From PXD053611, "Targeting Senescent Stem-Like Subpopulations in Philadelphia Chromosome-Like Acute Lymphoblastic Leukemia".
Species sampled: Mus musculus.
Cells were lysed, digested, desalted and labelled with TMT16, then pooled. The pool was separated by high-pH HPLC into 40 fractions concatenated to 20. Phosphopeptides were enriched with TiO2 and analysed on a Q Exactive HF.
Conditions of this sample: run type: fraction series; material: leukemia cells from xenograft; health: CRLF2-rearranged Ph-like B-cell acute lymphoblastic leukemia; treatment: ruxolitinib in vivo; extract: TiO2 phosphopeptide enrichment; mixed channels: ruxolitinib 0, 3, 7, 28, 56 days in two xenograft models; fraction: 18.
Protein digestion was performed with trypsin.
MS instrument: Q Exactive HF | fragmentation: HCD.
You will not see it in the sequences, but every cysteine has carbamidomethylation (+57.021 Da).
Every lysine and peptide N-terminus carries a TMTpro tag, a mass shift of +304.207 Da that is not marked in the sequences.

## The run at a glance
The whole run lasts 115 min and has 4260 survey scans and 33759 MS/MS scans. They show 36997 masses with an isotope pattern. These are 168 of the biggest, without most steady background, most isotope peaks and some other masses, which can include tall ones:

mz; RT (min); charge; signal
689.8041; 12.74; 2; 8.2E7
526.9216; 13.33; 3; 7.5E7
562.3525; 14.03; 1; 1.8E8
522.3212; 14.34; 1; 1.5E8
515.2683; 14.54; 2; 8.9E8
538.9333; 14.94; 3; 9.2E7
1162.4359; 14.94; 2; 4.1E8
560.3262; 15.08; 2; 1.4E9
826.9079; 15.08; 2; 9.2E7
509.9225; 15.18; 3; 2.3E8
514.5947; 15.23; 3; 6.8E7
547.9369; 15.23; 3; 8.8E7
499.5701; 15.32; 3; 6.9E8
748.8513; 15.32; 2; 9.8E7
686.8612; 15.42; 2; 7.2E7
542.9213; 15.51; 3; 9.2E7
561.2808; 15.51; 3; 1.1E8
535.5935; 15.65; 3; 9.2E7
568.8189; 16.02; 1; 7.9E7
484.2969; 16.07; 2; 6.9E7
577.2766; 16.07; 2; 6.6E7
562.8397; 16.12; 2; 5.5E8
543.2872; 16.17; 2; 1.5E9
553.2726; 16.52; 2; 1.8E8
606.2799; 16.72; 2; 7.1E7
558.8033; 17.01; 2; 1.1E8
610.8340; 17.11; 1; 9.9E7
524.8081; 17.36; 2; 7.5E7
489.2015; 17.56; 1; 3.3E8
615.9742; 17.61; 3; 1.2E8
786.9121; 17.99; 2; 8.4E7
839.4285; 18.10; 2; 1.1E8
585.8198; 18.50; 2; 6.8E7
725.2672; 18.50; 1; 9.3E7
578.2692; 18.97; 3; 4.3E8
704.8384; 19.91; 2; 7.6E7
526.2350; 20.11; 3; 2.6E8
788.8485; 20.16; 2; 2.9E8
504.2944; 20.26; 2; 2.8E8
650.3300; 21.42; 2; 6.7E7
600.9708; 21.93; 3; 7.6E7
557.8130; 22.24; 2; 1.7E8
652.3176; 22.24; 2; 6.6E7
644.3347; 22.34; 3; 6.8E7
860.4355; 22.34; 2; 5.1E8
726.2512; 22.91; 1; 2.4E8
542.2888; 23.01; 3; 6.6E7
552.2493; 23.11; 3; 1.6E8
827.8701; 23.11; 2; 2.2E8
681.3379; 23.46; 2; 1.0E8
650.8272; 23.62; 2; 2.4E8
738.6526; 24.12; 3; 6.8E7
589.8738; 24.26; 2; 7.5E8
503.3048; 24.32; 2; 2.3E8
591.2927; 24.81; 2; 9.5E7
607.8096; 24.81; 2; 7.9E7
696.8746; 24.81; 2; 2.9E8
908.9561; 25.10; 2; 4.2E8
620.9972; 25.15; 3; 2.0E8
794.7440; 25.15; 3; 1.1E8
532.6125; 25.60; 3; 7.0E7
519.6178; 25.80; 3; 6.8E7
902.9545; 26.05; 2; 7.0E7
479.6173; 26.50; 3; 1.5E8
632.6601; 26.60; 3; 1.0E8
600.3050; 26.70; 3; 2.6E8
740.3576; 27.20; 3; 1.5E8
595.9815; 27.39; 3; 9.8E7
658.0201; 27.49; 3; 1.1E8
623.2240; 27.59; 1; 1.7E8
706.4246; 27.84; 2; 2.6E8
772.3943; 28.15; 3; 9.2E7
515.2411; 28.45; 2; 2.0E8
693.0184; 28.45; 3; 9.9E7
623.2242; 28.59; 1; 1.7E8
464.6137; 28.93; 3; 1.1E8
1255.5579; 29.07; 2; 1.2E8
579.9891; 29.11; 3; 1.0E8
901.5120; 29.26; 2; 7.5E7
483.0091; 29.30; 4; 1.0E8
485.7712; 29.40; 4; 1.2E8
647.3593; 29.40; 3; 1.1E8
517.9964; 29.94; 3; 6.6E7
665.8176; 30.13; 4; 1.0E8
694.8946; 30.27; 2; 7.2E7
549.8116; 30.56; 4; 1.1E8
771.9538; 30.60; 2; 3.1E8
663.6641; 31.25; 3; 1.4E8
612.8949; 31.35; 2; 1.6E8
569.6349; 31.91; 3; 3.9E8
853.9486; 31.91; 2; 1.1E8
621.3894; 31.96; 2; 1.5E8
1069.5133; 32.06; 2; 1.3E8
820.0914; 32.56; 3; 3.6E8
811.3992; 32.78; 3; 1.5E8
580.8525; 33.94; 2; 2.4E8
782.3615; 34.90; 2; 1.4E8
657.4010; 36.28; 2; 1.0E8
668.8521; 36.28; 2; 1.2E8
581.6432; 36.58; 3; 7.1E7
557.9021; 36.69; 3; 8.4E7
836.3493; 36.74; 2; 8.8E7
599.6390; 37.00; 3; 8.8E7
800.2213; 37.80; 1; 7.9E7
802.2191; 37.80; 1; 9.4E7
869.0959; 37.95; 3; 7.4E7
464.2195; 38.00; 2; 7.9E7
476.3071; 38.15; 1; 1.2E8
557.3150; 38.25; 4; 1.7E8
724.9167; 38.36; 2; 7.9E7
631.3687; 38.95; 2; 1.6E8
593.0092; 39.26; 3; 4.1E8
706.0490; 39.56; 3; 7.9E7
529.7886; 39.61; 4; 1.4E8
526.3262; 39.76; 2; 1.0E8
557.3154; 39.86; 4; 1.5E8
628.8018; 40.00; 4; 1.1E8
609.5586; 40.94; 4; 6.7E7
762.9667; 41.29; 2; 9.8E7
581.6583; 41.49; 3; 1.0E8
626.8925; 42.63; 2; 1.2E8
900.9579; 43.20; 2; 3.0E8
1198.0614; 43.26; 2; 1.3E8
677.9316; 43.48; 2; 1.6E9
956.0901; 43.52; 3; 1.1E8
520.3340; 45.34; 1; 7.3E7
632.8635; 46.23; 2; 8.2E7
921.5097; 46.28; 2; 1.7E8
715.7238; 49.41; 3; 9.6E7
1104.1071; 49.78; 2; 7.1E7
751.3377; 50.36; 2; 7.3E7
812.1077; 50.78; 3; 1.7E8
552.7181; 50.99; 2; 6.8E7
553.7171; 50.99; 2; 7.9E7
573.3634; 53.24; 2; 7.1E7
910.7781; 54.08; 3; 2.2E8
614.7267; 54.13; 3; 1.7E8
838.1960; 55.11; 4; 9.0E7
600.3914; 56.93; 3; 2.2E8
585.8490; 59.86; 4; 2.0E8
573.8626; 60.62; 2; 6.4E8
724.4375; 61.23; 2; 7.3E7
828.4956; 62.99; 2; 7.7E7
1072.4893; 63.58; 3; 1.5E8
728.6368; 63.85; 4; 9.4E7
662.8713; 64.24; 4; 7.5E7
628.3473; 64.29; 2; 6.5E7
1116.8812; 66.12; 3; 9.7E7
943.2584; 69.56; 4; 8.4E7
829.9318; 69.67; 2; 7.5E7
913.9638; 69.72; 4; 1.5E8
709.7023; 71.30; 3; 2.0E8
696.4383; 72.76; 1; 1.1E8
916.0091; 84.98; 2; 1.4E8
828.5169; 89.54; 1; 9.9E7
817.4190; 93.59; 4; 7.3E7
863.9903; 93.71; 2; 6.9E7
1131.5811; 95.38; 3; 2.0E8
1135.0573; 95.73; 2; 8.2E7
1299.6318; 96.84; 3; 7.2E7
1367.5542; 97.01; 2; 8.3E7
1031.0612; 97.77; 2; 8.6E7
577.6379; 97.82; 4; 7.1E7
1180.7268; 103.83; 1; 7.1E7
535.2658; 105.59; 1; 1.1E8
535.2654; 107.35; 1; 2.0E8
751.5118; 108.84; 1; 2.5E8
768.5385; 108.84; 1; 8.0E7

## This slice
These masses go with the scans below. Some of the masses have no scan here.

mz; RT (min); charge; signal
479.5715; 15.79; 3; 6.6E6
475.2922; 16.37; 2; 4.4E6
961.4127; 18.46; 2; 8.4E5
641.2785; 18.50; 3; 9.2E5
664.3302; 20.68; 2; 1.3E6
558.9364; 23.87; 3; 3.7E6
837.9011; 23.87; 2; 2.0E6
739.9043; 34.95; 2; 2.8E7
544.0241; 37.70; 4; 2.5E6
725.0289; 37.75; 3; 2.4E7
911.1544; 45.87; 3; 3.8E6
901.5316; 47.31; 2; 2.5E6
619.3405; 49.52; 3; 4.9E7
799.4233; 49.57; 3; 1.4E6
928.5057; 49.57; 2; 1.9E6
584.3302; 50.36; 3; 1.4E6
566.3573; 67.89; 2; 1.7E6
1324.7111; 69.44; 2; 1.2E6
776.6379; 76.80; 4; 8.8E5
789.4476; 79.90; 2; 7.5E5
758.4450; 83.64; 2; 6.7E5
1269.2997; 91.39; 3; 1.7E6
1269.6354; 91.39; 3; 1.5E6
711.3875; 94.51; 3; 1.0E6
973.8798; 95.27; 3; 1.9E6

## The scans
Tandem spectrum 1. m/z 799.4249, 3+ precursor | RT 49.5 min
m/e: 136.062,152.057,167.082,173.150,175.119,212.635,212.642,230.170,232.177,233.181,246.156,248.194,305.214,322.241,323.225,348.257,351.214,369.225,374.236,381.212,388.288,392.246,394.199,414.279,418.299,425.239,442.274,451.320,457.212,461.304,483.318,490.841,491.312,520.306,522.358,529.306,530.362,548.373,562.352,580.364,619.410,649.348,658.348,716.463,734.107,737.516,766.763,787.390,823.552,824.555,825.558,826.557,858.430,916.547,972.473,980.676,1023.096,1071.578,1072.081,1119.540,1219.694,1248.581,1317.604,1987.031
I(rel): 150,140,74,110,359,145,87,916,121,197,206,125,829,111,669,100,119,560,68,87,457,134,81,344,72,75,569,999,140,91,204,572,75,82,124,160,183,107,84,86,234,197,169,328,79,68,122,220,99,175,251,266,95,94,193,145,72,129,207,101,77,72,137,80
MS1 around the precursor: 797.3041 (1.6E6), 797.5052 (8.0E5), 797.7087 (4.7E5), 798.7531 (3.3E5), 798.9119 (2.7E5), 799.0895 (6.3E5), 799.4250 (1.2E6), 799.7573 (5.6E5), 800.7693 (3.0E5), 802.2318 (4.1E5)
Interpretation: HSEEANFES(ph)PKK at M+1 - 99%
Assigned peaks: y1 451.320, y3 980.676, y3(2+) 490.841, b1 442.274, b2 529.306, b3 658.348, b4 787.390, b4(2+) 394.199, b5 858.430, b6 972.473, b7 1119.540, b8 1248.581, b9-H3PO4 1317.604, a1 414.279, cleaved tag 305.214

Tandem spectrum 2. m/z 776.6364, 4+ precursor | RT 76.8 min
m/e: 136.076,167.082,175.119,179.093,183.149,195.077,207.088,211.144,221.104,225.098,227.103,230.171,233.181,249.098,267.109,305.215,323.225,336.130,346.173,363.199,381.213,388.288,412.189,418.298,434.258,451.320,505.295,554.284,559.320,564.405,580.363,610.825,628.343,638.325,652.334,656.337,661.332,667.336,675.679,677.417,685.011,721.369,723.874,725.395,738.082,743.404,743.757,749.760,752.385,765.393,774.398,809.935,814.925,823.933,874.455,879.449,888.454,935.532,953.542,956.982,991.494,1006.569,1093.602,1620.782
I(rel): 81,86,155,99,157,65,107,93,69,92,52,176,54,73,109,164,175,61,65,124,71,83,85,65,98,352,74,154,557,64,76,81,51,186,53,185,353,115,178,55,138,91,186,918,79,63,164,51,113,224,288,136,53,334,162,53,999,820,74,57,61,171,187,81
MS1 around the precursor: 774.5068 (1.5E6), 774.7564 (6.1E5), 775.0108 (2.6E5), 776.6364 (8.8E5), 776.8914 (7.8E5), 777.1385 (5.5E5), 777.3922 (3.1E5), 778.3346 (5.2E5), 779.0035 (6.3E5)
Interpretation: EASETERLPETVEHSAPLPS(ph)PVSTR - 99%
Assigned peaks: y1 175.119, y3 363.199, y5 559.320, y7(2+) 412.189, b1 434.258, b2 505.295, b4 721.369, b7(2+) 554.284, b8(2+) 610.825, b10(2+) 723.874, b11(2+) 774.398, b12(2+) 823.933, b13(2+) 888.454, b14(2+) 956.982, b14(3+) 638.325, b15(3+) 667.336, y3-NH3 346.173, y6-H3PO4 628.343, y7-H3PO4 725.395, y9-H3PO4 935.532, y10-H3PO4 1006.569, y11-H3PO4 1093.602, b11-H2O(2+) 765.393, b12-H2O(2+) 814.925, b13-H2O(2+) 879.449, b15-H2O(2+) 991.494, int. LP-CO 183.149, int. HS-H2O 207.088, int. LP 211.144, int. HS 225.098, int. PE 227.103, int. EH-H2O 249.098, int. EH 267.109, cleaved tag 305.215

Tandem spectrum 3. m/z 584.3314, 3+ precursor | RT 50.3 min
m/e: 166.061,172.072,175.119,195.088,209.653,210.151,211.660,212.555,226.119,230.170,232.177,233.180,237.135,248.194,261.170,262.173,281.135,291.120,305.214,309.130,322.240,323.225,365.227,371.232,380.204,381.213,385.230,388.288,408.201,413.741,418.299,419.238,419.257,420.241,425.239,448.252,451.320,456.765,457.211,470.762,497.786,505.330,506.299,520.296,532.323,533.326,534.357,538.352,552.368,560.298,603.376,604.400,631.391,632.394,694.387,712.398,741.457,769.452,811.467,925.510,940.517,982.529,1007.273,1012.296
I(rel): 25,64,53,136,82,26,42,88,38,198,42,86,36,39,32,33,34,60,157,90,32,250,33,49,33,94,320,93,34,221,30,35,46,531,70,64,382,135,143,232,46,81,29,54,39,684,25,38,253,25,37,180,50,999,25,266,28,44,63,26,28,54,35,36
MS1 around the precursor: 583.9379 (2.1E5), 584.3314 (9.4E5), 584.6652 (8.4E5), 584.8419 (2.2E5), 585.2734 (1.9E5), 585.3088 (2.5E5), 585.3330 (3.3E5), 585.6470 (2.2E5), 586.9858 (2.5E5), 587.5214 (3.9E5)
Interpretation: DLVHGNVCTK - 99%
Assigned peaks: y1 451.320, y2 552.368, y3 712.398, y4 811.467, y5 925.510, y6 982.529, y7(2+) 560.298, b1 420.241, b2 533.326, b3 632.394, b4 769.452, b4(2+) 385.230, b5(2+) 413.741, b6 940.517, b6(2+) 470.762, b7(2+) 520.296, y2-H2O 534.357, y3-H2O 694.387, a2 505.330, a3 604.400, a4 741.457, int. GN 172.072, int. HG 195.088, int. VH 237.135, int. HGN 309.130, int. VHGN 408.201, cleaved tag 305.214

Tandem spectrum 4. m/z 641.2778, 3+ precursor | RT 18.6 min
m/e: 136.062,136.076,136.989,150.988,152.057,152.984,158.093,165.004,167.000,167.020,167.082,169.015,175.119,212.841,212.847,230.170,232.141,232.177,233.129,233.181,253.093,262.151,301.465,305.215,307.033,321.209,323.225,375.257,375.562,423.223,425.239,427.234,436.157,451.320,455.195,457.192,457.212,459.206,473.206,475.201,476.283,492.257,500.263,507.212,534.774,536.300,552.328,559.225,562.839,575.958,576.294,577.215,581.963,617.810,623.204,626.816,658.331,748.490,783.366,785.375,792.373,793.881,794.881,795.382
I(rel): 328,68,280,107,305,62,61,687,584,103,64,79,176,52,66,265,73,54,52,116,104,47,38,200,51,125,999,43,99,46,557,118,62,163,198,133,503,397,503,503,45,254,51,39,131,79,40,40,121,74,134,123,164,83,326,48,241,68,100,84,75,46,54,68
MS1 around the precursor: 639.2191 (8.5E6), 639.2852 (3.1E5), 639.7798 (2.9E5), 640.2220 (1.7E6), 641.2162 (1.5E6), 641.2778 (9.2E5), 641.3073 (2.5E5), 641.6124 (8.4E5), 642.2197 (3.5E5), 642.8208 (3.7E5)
Interpretation: SGSYSGRS(ph)PS(ph)PYGR - 85%; or none of these - 15%
Assigned peaks: y1 175.119, y2 232.141, y4 492.257, b3 536.300, b7(2+) 500.263, y1-NH3 158.093, y6-H3PO4 658.331, b8-H3PO4(2+) 534.774, imm. Y 136.076, cleaved tag 305.215

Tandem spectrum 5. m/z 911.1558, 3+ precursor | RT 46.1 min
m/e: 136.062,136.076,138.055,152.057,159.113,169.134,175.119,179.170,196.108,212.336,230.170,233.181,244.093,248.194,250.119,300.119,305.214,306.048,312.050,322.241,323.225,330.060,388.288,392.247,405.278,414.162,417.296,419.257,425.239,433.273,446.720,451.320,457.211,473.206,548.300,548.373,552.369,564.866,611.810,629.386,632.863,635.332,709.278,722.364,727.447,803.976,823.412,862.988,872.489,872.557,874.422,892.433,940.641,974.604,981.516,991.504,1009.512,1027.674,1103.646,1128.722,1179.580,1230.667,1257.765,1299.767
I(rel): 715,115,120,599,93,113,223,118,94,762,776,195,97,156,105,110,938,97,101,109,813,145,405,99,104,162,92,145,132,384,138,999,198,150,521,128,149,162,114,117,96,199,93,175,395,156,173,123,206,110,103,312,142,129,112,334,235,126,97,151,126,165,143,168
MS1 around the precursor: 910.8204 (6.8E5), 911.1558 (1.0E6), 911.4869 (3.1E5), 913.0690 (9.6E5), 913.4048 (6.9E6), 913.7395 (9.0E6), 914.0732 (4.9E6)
Interpretation: QDSSTSVTS(ph)PVETSGKK at M+1 - 55%; or QDSSTS(ph)VTSPVETSGKK at M+1 - 35%; or QDSSTSVT(ph)SPVETSGKK at M+1 - 5%
Same sequence; the site is what is uncertain.
Assigned peaks (best match): y1 451.320, y3 940.641, y4 1027.674, y5 1128.722, y5(2+) 564.866, y6 1257.765, y6(2+) 629.386, y8(2+) 727.447, b1 433.273, b2 548.300, b3 635.332, b4 722.364, b5 823.412, b7 1009.512, b6-H2O 892.433, b7-H2O 991.504, b9-H3PO4 1179.580, a1 405.278, a7 981.516, cleaved tag 305.214

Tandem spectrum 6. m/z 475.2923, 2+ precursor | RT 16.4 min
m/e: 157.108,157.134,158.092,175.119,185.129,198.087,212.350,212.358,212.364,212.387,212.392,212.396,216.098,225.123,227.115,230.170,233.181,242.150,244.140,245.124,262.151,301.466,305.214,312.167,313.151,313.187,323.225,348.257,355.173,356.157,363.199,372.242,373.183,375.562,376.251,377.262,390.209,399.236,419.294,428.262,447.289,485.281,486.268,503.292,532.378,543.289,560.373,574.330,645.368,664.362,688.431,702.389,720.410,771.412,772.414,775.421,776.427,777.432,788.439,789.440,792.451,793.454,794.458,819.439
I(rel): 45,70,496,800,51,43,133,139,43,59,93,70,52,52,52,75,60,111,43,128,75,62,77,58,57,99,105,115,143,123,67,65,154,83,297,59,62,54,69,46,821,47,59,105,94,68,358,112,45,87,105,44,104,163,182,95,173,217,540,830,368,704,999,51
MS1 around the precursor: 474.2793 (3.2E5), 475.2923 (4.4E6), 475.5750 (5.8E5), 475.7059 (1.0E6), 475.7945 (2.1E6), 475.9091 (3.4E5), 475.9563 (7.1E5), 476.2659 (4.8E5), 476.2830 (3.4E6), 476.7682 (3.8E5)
Interpretation: AALAGSR - 90%
Assigned peaks: y1 175.119, y2 262.151, y4 390.209, y5 503.292, y6 574.330, b1 376.251, b2 447.289, b3 560.373, b5 688.431, y1-H2O 157.108, y1-NH3 158.092, y2-H2O 244.140, y2-NH3 245.124, y4-NH3 373.183, y5-H2O 485.281, y5-NH3 486.268, a1 348.257, a2 419.294, a3 532.378, int. AGS-H2O 198.087, int. AGS 216.098, int. LAG 242.150, int. ALAG 313.187, cleaved tag 305.214

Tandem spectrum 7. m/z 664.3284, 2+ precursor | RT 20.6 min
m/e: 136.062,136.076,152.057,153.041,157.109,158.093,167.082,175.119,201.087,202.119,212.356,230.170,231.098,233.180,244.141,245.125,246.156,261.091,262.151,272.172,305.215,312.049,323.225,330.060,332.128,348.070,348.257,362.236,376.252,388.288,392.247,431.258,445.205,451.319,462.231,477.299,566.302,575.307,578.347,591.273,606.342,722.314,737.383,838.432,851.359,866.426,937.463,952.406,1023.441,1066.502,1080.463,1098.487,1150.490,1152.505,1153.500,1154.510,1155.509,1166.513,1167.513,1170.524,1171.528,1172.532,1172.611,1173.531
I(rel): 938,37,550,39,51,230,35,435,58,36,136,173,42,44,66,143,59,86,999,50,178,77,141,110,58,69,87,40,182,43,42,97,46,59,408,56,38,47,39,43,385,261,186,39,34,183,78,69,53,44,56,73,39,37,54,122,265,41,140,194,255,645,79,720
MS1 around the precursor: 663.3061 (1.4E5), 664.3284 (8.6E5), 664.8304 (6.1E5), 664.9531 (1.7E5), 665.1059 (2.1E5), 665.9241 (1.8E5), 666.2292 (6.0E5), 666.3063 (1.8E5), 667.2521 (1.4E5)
Interpretation: ATEMEAESR - 99%
Assigned peaks: y1 175.119, y2 262.151, y4 462.231, y5 591.273, y6 722.314, y7 851.359, y8 952.406, b1 376.252, b2 477.299, b3 606.342, b4 737.383, b5 866.426, b6 937.463, b7 1066.502, y1-H2O 157.109, y1-NH3 158.093, y2-H2O 244.141, y2-NH3 245.125, y4-NH3 445.205, a1 348.257, a3 578.347, a5 838.432, int. MEA 332.128, cleaved tag 305.215

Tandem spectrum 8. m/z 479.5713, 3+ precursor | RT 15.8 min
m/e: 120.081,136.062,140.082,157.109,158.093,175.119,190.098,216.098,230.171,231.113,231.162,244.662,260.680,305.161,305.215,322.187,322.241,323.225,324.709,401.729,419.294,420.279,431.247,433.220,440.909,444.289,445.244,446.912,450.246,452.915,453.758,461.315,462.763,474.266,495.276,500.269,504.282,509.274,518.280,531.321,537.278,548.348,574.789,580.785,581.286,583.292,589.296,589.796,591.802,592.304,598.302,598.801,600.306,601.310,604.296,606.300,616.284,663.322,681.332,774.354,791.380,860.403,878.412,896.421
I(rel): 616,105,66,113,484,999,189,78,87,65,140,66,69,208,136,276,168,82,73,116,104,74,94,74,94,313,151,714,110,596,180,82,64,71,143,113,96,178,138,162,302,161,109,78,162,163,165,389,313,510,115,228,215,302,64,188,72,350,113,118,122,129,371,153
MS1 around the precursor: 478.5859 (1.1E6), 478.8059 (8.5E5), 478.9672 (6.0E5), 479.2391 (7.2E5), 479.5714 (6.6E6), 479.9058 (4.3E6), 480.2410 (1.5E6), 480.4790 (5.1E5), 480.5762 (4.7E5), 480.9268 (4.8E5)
Interpretation: RSQGS(ph)SQFR - 98%
Assigned peaks: y1 175.119, y2 322.187, y3 450.246, y4 537.278, b1 461.315, b1(2+) 231.162, b2 548.348, y1-H2O 157.109, y1-NH3 158.093, y2-NH3 305.161, y3-NH3 433.220, y5-H3PO4 606.300, y6-H3PO4 663.322, y7-H3PO4 791.380, y8-H3PO4 878.412, b2-NH3 531.321, b5-H3PO4(2+) 401.729, b6-H3PO4(2+) 445.244, b7-H3PO4(2+) 509.274, prec-H3PO4(3+) 446.912, int. SQ 216.098, imm. F 120.081, cleaved tag 305.215

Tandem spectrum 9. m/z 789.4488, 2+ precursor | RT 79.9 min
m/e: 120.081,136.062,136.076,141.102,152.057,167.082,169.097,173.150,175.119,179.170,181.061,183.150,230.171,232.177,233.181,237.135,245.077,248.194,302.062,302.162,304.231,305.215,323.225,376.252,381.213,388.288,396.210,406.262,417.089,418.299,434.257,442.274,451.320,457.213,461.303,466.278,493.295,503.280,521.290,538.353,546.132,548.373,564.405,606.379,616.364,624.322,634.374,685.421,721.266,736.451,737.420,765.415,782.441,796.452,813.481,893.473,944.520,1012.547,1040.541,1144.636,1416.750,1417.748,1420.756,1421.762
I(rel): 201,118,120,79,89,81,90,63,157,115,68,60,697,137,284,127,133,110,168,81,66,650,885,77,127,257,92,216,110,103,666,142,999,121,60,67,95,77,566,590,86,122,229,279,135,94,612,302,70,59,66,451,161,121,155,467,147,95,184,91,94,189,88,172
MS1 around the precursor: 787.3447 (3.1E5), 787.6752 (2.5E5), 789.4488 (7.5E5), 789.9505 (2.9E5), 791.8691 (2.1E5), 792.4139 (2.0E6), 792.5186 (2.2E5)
Interpretation: ESLMQFSK - 99%
Assigned peaks: y1 451.320, y2 538.353, y3 685.421, y4 813.481, y5 944.520, y7 1144.636, b1 434.257, b2 521.290, b3 634.374, b4 765.415, b5 893.473, b6 1040.541, y4-NH3 796.452, b2-H2O 503.280, b3-H2O 616.364, a1 406.262, a2 493.295, a3 606.379, a4 737.420, a6 1012.547, imm. F 120.081, cleaved tag 305.215

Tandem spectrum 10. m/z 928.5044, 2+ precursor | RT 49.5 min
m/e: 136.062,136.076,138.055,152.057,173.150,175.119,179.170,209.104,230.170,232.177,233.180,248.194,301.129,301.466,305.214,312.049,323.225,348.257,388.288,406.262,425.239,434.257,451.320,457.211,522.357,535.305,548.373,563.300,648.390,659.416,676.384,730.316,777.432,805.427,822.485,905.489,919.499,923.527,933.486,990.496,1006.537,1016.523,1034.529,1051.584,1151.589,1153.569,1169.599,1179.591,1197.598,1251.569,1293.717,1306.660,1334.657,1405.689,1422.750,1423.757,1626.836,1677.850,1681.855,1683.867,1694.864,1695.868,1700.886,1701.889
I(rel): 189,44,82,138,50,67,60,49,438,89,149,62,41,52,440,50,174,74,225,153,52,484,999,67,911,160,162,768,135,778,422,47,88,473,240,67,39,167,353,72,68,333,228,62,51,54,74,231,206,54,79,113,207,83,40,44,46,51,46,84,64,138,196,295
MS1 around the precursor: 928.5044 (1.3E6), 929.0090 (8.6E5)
Interpretation: EELEQTYHAK - 99%
Assigned peaks: y1 451.320, y2 522.357, y3 659.416, y4 822.485, y5 923.527, y6 1051.584, y8 1293.717, y9 1422.750, b1 434.257, b2 563.300, b3 676.384, b4 805.427, b5 933.486, b6 1034.529, b7 1197.598, b8 1334.657, b9 1405.689, b6-H2O 1016.523, b7-H2O 1179.591, a1 406.262, a2 535.305, a3 648.390, a4 777.432, a5 905.489, a6 1006.537, a7 1169.599, a8 1306.660, prec-H2O(2+) 919.499, int. HA 209.104, int. YH 301.129, imm. Y 136.076, cleaved tag 305.214, y9 M+1 1423.757

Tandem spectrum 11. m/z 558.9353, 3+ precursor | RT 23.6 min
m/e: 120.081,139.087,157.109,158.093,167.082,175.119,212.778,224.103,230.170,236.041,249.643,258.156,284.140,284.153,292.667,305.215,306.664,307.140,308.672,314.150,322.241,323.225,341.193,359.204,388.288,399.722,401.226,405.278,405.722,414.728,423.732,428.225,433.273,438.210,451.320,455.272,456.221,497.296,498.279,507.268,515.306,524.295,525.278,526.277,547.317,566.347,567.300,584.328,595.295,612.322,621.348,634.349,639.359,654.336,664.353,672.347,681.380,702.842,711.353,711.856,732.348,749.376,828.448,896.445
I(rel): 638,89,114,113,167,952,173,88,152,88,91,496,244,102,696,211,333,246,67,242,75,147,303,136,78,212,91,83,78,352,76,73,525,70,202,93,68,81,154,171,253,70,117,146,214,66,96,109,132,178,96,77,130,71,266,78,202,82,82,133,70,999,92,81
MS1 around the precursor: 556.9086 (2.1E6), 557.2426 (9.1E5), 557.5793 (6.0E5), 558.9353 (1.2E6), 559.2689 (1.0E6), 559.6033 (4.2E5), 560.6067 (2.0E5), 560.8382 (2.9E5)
Interpretation: QNSDFPS(ph)PSRR - 99%
Assigned peaks: y1 175.119, y4 515.306, y4(2+) 258.156, b1 433.273, b2 547.317, b3 634.349, b4 749.376, b5 896.445, y1-H2O 157.109, y1-NH3 158.093, y3-NH3 401.226, y4-H2O 497.296, y4-NH3 498.279, y4-NH3(2+) 249.643, y5-H3PO4 584.328, y5-H3PO4(2+) 292.667, y6-H3PO4 681.380, y6-H3PO4(2+) 341.193, y7-H3PO4 828.448, y7-H3PO4(2+) 414.728, b4-NH3 732.348, a1 405.278, prec-H3PO4(3+) 526.277, imm. F 120.081, cleaved tag 305.215

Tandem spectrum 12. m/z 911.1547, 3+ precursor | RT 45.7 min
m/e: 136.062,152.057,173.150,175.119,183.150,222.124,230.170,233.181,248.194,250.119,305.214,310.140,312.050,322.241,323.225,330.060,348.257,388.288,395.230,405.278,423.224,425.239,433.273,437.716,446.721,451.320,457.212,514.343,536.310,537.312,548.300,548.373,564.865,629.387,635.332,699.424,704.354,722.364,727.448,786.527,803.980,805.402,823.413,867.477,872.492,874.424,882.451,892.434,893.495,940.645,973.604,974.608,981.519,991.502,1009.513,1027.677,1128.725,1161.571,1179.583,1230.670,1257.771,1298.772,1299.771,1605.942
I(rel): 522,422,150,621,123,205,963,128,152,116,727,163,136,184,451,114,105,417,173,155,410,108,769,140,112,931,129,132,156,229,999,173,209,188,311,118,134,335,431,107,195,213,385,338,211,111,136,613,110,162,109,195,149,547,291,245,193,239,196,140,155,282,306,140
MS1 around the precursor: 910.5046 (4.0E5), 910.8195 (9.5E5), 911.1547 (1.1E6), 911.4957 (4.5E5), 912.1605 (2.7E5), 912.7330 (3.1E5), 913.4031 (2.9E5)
Interpretation: QDSSTSVTS(ph)PVETSGKK at M+1 - 70%; or QDSSTS(ph)VTSPVETSGKK at M+1 - 20%; or QDSSTSVT(ph)SPVETSGKK at M+1 - 5%
Same sequence; the site is what is uncertain.
Assigned peaks (best match): y1 451.320, y3 940.645, y4 1027.677, y4(2+) 514.343, y5 1128.725, y5(2+) 564.865, y6 1257.771, y6(2+) 629.387, y8(2+) 727.448, b1 433.273, b2 548.300, b3 635.332, b4 722.364, b5 823.413, b7 1009.513, b4-H2O 704.354, b5-H2O 805.402, b6-H2O 892.434, b7-H2O 991.502, b9-H3PO4 1179.583, a1 405.278, a7 981.519, cleaved tag 305.214

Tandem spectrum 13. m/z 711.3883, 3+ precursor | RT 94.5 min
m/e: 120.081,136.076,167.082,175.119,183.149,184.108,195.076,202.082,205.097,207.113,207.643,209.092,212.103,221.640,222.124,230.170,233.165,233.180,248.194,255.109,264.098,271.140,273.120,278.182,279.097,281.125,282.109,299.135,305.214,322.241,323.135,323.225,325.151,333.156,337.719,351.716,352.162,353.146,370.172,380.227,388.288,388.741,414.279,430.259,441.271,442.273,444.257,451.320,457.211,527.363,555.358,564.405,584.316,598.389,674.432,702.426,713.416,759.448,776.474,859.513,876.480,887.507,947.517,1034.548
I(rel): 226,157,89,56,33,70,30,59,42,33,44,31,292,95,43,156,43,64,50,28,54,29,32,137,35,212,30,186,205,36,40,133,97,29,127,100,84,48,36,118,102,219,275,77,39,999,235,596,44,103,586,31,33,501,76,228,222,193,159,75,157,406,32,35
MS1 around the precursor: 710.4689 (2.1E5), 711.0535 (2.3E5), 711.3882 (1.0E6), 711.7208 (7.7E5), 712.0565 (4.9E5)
Interpretation: HLFGQPNSAYDFK - 99%
Assigned peaks: y1 451.320, y2 598.389, y3 713.416, y4 876.480, y5 947.517, y6 1034.548, b1 442.273, b1(2+) 221.640, b2 555.358, b2(2+) 278.182, b3 702.426, b3(2+) 351.716, b4 759.448, b4(2+) 380.227, b5 887.507, b5(2+) 444.257, b8-H2O(2+) 584.316, a1 414.279, a2 527.363, a3 674.432, a5 859.513, int. PN-CO 184.108, int. NS 202.082, int. FG 205.097, int. PN 212.103, int. NSA-H2O 255.109, int. NSA 273.120, int. YD 279.097, int. PNS-H2O 281.125, int. PNS 299.135, int. FGQ 333.156, int. PNSA 370.172, imm. F 120.081, imm. Y 136.076, cleaved tag 305.214

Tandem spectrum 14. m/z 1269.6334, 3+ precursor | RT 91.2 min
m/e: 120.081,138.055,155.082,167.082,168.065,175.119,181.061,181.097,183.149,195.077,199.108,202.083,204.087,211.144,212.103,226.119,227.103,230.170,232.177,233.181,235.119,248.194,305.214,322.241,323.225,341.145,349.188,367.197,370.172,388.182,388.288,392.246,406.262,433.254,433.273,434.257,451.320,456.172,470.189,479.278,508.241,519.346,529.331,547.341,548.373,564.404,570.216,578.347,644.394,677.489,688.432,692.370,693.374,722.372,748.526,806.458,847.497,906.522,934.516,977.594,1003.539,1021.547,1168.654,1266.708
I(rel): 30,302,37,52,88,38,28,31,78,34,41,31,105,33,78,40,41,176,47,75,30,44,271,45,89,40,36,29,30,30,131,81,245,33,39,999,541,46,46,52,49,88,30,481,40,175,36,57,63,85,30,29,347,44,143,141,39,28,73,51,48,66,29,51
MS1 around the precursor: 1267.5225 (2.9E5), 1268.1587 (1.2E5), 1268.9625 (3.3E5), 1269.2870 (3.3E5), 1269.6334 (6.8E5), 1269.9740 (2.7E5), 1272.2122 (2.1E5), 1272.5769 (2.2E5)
Interpretation: ELPPPS(ph)EEIKTGEDEDEEDNDALLK at M+2 - 70%; or ELPPPSEEIKT(ph)GEDEDEEDNDALLK at M+2 - 20%
Same sequence; the site is what is uncertain.
Assigned peaks (best match): y1 451.320, y2 564.404, y3 677.489, y4 748.526, y6 977.594, b1 434.257, b2 547.341, b3 644.394, b2-H2O 529.331, b11-H3PO4(2+) 906.522, a1 406.262, a2 519.346, int. LP-CO 183.149, int. LP 211.144, cleaved tag 305.214

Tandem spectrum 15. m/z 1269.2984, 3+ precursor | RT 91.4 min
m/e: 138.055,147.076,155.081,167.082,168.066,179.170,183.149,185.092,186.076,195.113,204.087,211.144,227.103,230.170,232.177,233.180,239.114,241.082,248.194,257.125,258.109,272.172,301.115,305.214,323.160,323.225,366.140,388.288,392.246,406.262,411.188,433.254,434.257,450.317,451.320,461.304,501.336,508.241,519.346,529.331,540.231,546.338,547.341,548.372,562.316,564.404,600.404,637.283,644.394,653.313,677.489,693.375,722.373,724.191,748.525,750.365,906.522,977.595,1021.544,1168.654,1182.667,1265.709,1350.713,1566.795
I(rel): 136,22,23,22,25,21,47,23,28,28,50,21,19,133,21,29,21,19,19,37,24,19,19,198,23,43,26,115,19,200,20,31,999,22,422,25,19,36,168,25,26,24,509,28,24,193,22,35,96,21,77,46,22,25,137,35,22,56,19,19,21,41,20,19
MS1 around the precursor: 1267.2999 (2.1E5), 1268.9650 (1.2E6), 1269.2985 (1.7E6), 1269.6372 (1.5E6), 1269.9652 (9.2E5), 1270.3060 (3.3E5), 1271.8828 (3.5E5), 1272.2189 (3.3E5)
Interpretation: ELPPPS(ph)EEIKTGEDEDEEDNDALLK at M+1 - 65%; or ELPPPSEEIKT(ph)GEDEDEEDNDALLK at M+1 - 25%
Same sequence; the site is what is uncertain.
Assigned peaks (best match): y1 451.320, y2 564.404, y3 677.489, y4 748.525, y6 977.595, y9 1350.713, b1 434.257, b2 547.341, b3 644.394, b2-H2O 529.331, b11-H3PO4(2+) 906.522, a1 406.262, a2 519.346, int. LP-CO 183.149, int. PP 195.113, int. LP 211.144, int. NDA 301.115, cleaved tag 305.214

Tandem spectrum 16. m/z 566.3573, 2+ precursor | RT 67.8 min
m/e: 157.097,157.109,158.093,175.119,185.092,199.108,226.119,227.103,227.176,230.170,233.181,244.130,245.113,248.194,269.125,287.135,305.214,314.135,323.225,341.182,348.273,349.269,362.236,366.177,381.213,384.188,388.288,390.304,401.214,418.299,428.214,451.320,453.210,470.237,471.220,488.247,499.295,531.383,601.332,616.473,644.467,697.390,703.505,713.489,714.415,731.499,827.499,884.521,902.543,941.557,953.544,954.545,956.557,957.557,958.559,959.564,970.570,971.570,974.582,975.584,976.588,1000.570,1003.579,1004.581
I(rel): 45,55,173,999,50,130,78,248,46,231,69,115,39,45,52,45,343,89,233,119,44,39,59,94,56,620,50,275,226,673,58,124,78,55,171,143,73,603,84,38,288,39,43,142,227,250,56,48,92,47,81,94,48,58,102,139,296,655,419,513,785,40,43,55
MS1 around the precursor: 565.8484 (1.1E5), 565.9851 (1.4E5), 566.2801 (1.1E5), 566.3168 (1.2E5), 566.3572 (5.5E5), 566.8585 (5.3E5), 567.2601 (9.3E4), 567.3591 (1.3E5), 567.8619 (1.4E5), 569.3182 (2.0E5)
Interpretation: ILLSPER - 65%; or LLLSPER - 30%
These differ only by I and L, which have the same mass.
Assigned peaks (best match): y1 175.119, y3 401.214, y4 488.247, y5 601.332, y6 714.415, b1 418.299, b2 531.383, b3 644.467, b4 731.499, y1-H2O 157.109, y1-NH3 158.093, y2-NH3 287.135, y3-NH3 384.188, y4-H2O 470.237, y4-NH3 471.220, y6-NH3 697.390, b4-H2O 713.489, a1 390.304, a3 616.473, a4 703.505, int. SP-CO 157.097, int. SP 185.092, int. PE-CO 199.108, int. PE 227.103, int. LL 227.176, int. SPE 314.135, cleaved tag 305.214

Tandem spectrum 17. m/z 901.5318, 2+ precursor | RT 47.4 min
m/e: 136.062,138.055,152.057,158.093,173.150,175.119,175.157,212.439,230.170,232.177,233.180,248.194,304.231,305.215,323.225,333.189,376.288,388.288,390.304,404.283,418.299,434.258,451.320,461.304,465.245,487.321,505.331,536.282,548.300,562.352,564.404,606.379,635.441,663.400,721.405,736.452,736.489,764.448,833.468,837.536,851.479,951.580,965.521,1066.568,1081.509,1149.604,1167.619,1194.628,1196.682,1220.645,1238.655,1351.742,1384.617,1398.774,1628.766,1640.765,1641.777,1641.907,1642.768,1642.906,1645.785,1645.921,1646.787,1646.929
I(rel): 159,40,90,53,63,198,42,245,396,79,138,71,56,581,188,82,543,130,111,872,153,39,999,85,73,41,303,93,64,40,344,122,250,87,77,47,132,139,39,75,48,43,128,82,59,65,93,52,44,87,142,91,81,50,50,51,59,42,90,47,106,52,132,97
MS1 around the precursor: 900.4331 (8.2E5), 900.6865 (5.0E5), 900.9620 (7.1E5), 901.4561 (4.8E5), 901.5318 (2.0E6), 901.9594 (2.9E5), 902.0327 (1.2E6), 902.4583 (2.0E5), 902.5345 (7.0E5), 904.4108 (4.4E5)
Interpretation: VTTGTSNTTAIK - 99%
Assigned peaks: y1 451.320, y2 564.404, y3 635.441, y4 736.489, y5 837.536, y6 951.580, y9 1196.682, y11 1398.774, b1 404.283, b2 505.331, b3 606.379, b4 663.400, b5 764.448, b6 851.479, b7 965.521, b8 1066.568, b9 1167.619, b10 1238.655, b11 1351.742, b2-H2O 487.321, b6-H2O 833.468, b9-H2O 1149.604, b10-H2O 1220.645, a1 376.288, a5 736.452, cleaved tag 305.215

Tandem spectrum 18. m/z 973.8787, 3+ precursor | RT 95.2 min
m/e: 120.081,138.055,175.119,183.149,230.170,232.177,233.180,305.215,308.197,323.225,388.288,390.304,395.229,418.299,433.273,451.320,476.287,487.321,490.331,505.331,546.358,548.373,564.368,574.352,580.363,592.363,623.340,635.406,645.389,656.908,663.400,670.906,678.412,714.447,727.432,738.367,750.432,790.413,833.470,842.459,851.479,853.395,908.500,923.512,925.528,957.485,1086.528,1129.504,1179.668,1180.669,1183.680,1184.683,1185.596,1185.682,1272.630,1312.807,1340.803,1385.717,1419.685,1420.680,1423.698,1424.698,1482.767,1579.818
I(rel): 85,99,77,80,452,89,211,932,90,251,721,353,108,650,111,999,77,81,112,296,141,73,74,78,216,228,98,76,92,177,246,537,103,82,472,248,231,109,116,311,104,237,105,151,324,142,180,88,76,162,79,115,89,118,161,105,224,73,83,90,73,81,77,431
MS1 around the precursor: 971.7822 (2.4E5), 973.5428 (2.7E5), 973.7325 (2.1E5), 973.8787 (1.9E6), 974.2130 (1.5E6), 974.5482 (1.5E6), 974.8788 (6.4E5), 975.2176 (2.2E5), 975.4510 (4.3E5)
Interpretation: LSSASTGKPPLSVEDDFEK - 99%
Assigned peaks: y1 451.320, y2 580.363, y3 727.432, y4 842.459, y5 957.485, y6 1086.528, y7 1185.596, y8 1272.630, y9 1385.717, y10 1482.767, y11 1579.818, y11(2+) 790.413, b1 418.299, b2 505.331, b3 592.363, b4 663.400, b5 750.432, b6 851.479, b7 908.500, b8 1340.803, b8(2+) 670.906, b2-H2O 487.321, b3-H2O 574.352, b4-H2O 645.389, b6-H2O 833.470, a1 390.304, a3 564.368, a4 635.406, a8 1312.807, int. PPL 308.197, int. PPLS 395.229, int. GK 490.331, int. PPLSVE 623.340, int. STGK 678.412, imm. F 120.081, cleaved tag 305.215

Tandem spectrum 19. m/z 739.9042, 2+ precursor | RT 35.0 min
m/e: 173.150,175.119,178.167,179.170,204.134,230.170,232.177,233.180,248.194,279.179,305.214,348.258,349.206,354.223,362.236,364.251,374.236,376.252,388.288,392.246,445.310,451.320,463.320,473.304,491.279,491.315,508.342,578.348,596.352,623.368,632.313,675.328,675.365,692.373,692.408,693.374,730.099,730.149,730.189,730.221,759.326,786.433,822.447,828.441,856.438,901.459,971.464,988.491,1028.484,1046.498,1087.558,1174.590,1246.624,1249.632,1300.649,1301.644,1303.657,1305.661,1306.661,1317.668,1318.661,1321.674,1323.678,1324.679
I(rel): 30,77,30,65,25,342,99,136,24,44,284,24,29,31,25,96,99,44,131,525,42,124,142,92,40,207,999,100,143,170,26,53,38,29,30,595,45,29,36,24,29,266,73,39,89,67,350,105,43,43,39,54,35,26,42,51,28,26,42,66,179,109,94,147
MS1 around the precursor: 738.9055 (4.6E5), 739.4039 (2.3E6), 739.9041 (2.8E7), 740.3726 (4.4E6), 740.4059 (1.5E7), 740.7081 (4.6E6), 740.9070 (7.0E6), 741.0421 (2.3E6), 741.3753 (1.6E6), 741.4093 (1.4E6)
Interpretation: SVSDYDGK - 99%
Assigned peaks: y1 451.320, y2 508.342, y3 623.368, y4 786.433, y5 901.459, y6 988.491, y7 1087.558, b1 392.246, b2 491.315, b3 578.348, b4 693.374, b5 856.438, b6 971.464, b7 1028.484, b2-H2O 473.304, b4-H2O 675.365, a1 364.251, a2 463.320, a5 828.441, cleaved tag 305.214

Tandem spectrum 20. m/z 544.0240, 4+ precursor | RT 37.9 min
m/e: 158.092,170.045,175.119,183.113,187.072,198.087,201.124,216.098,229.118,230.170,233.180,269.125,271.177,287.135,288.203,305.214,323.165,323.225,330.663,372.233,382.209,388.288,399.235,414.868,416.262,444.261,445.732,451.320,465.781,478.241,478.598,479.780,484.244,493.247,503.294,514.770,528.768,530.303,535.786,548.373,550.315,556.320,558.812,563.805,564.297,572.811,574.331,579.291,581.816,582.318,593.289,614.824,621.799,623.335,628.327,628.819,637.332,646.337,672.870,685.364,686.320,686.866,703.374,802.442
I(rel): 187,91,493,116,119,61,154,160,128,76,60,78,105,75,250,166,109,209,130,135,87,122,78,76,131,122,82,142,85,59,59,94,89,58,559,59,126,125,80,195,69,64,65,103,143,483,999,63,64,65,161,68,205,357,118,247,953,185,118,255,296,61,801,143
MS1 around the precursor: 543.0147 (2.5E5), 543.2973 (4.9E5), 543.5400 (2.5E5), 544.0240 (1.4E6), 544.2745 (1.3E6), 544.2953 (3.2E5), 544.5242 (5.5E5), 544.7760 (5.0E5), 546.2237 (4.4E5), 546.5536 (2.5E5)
Interpretation: RRGS(ph)GSAEGEVEASQLR - 90%; or RRGSGS(ph)AEGEVEASQLR - 10%
Same sequence; the site is what is uncertain.
Assigned peaks (best match): y1 175.119, y2 288.203, y3 416.262, y4 503.294, y5 574.331, y6 703.374, y7 802.442, b6(2+) 493.247, b7(2+) 528.768, b8(2+) 593.289, b9(2+) 621.799, b9(3+) 414.868, b10(2+) 686.320, y1-NH3 158.092, y2-NH3 271.177, y3-NH3 399.235, y5-H2O 556.320, y6-H2O 685.364, b4-H3PO4(2+) 372.233, b6-H3PO4(2+) 444.261, b6-H2O(2+) 484.244, b7-H3PO4(2+) 479.780, b9-H3PO4(2+) 572.811, b10-H3PO4(2+) 637.332, b11-H3PO4(2+) 686.866, int. EG 187.072, int. SQ-H2O 198.087, int. EV-CO 201.124, int. SQ 216.098, int. EV 229.118, int. ASQ-H2O 269.125, int. ASQ 287.135, cleaved tag 305.214

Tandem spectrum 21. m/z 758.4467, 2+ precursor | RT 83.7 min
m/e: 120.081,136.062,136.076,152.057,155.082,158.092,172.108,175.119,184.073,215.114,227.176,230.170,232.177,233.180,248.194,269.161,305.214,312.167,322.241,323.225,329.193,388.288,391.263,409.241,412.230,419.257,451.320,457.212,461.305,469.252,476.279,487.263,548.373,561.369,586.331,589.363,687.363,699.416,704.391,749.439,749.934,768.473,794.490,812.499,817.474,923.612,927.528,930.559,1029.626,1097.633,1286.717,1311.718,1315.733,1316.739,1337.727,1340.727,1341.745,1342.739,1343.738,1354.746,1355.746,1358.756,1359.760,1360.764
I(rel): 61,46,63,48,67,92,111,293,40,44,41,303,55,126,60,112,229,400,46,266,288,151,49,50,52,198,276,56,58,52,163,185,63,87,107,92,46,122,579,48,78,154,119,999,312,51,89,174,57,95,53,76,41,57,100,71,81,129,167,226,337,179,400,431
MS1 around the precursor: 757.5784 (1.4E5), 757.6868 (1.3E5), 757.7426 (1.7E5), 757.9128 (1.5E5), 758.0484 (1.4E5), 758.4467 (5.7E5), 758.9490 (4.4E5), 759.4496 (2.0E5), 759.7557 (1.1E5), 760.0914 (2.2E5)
Interpretation: NGIDILVGTPGR - 99%
Assigned peaks: y1 175.119, y3 329.193, y5 487.263, y6 586.331, y7 699.416, y8 812.499, y9 927.528, y11 1097.633, b1 419.257, b2 476.279, b3 589.363, b4 704.391, b5 817.474, b6 930.559, b7 1029.626, y1-NH3 158.092, y2-NH3 215.114, y3-NH3 312.167, y4-H2O 412.230, y5-H2O 469.252, y8-H2O 794.490, b4-NH3 687.363, a1 391.263, a3 561.369, prec-H2O(2+) 749.439, prec-NH3(2+) 749.934, int. PG 155.082, int. IL 227.176, cleaved tag 305.214

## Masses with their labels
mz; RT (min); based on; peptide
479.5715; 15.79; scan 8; RSQGS(ph)SQFR
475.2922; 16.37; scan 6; AALAGSR
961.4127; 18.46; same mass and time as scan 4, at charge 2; SGSYSGRS(ph)PS(ph)PYGR
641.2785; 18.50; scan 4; SGSYSGRS(ph)PS(ph)PYGR
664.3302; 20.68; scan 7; ATEMEAESR
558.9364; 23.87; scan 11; QNSDFPS(ph)PSRR
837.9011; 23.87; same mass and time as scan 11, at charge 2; QNSDFPS(ph)PSRR
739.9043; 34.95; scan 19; SVSDYDGK
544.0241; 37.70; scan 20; RRGS(ph)GSAEGEVEASQLR (site uncertain)
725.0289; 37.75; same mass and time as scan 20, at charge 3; RRGS(ph)GSAEGEVEASQLR (site uncertain)
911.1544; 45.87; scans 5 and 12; QDSSTSVTS(ph)PVETSGKK at M+1 (site uncertain)
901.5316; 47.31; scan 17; VTTGTSNTTAIK
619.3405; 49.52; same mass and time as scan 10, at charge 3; EELEQTYHAK
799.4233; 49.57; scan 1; HSEEANFES(ph)PKK at M+1
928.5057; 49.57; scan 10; EELEQTYHAK
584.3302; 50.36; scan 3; DLVHGNVCTK
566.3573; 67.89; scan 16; ILLSPER (I or L uncertain)
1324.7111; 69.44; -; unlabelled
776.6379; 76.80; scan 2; EASETERLPETVEHSAPLPS(ph)PVSTR
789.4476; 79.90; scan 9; ESLMQFSK
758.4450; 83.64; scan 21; NGIDILVGTPGR
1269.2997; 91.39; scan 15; ELPPPS(ph)EEIKTGEDEDEEDNDALLK at M+1 (site uncertain)
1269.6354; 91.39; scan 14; ELPPPS(ph)EEIKTGEDEDEEDNDALLK at M+2 (site uncertain)
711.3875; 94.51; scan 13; HLFGQPNSAYDFK
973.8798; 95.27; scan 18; LSSASTGKPPLSVEDDFEK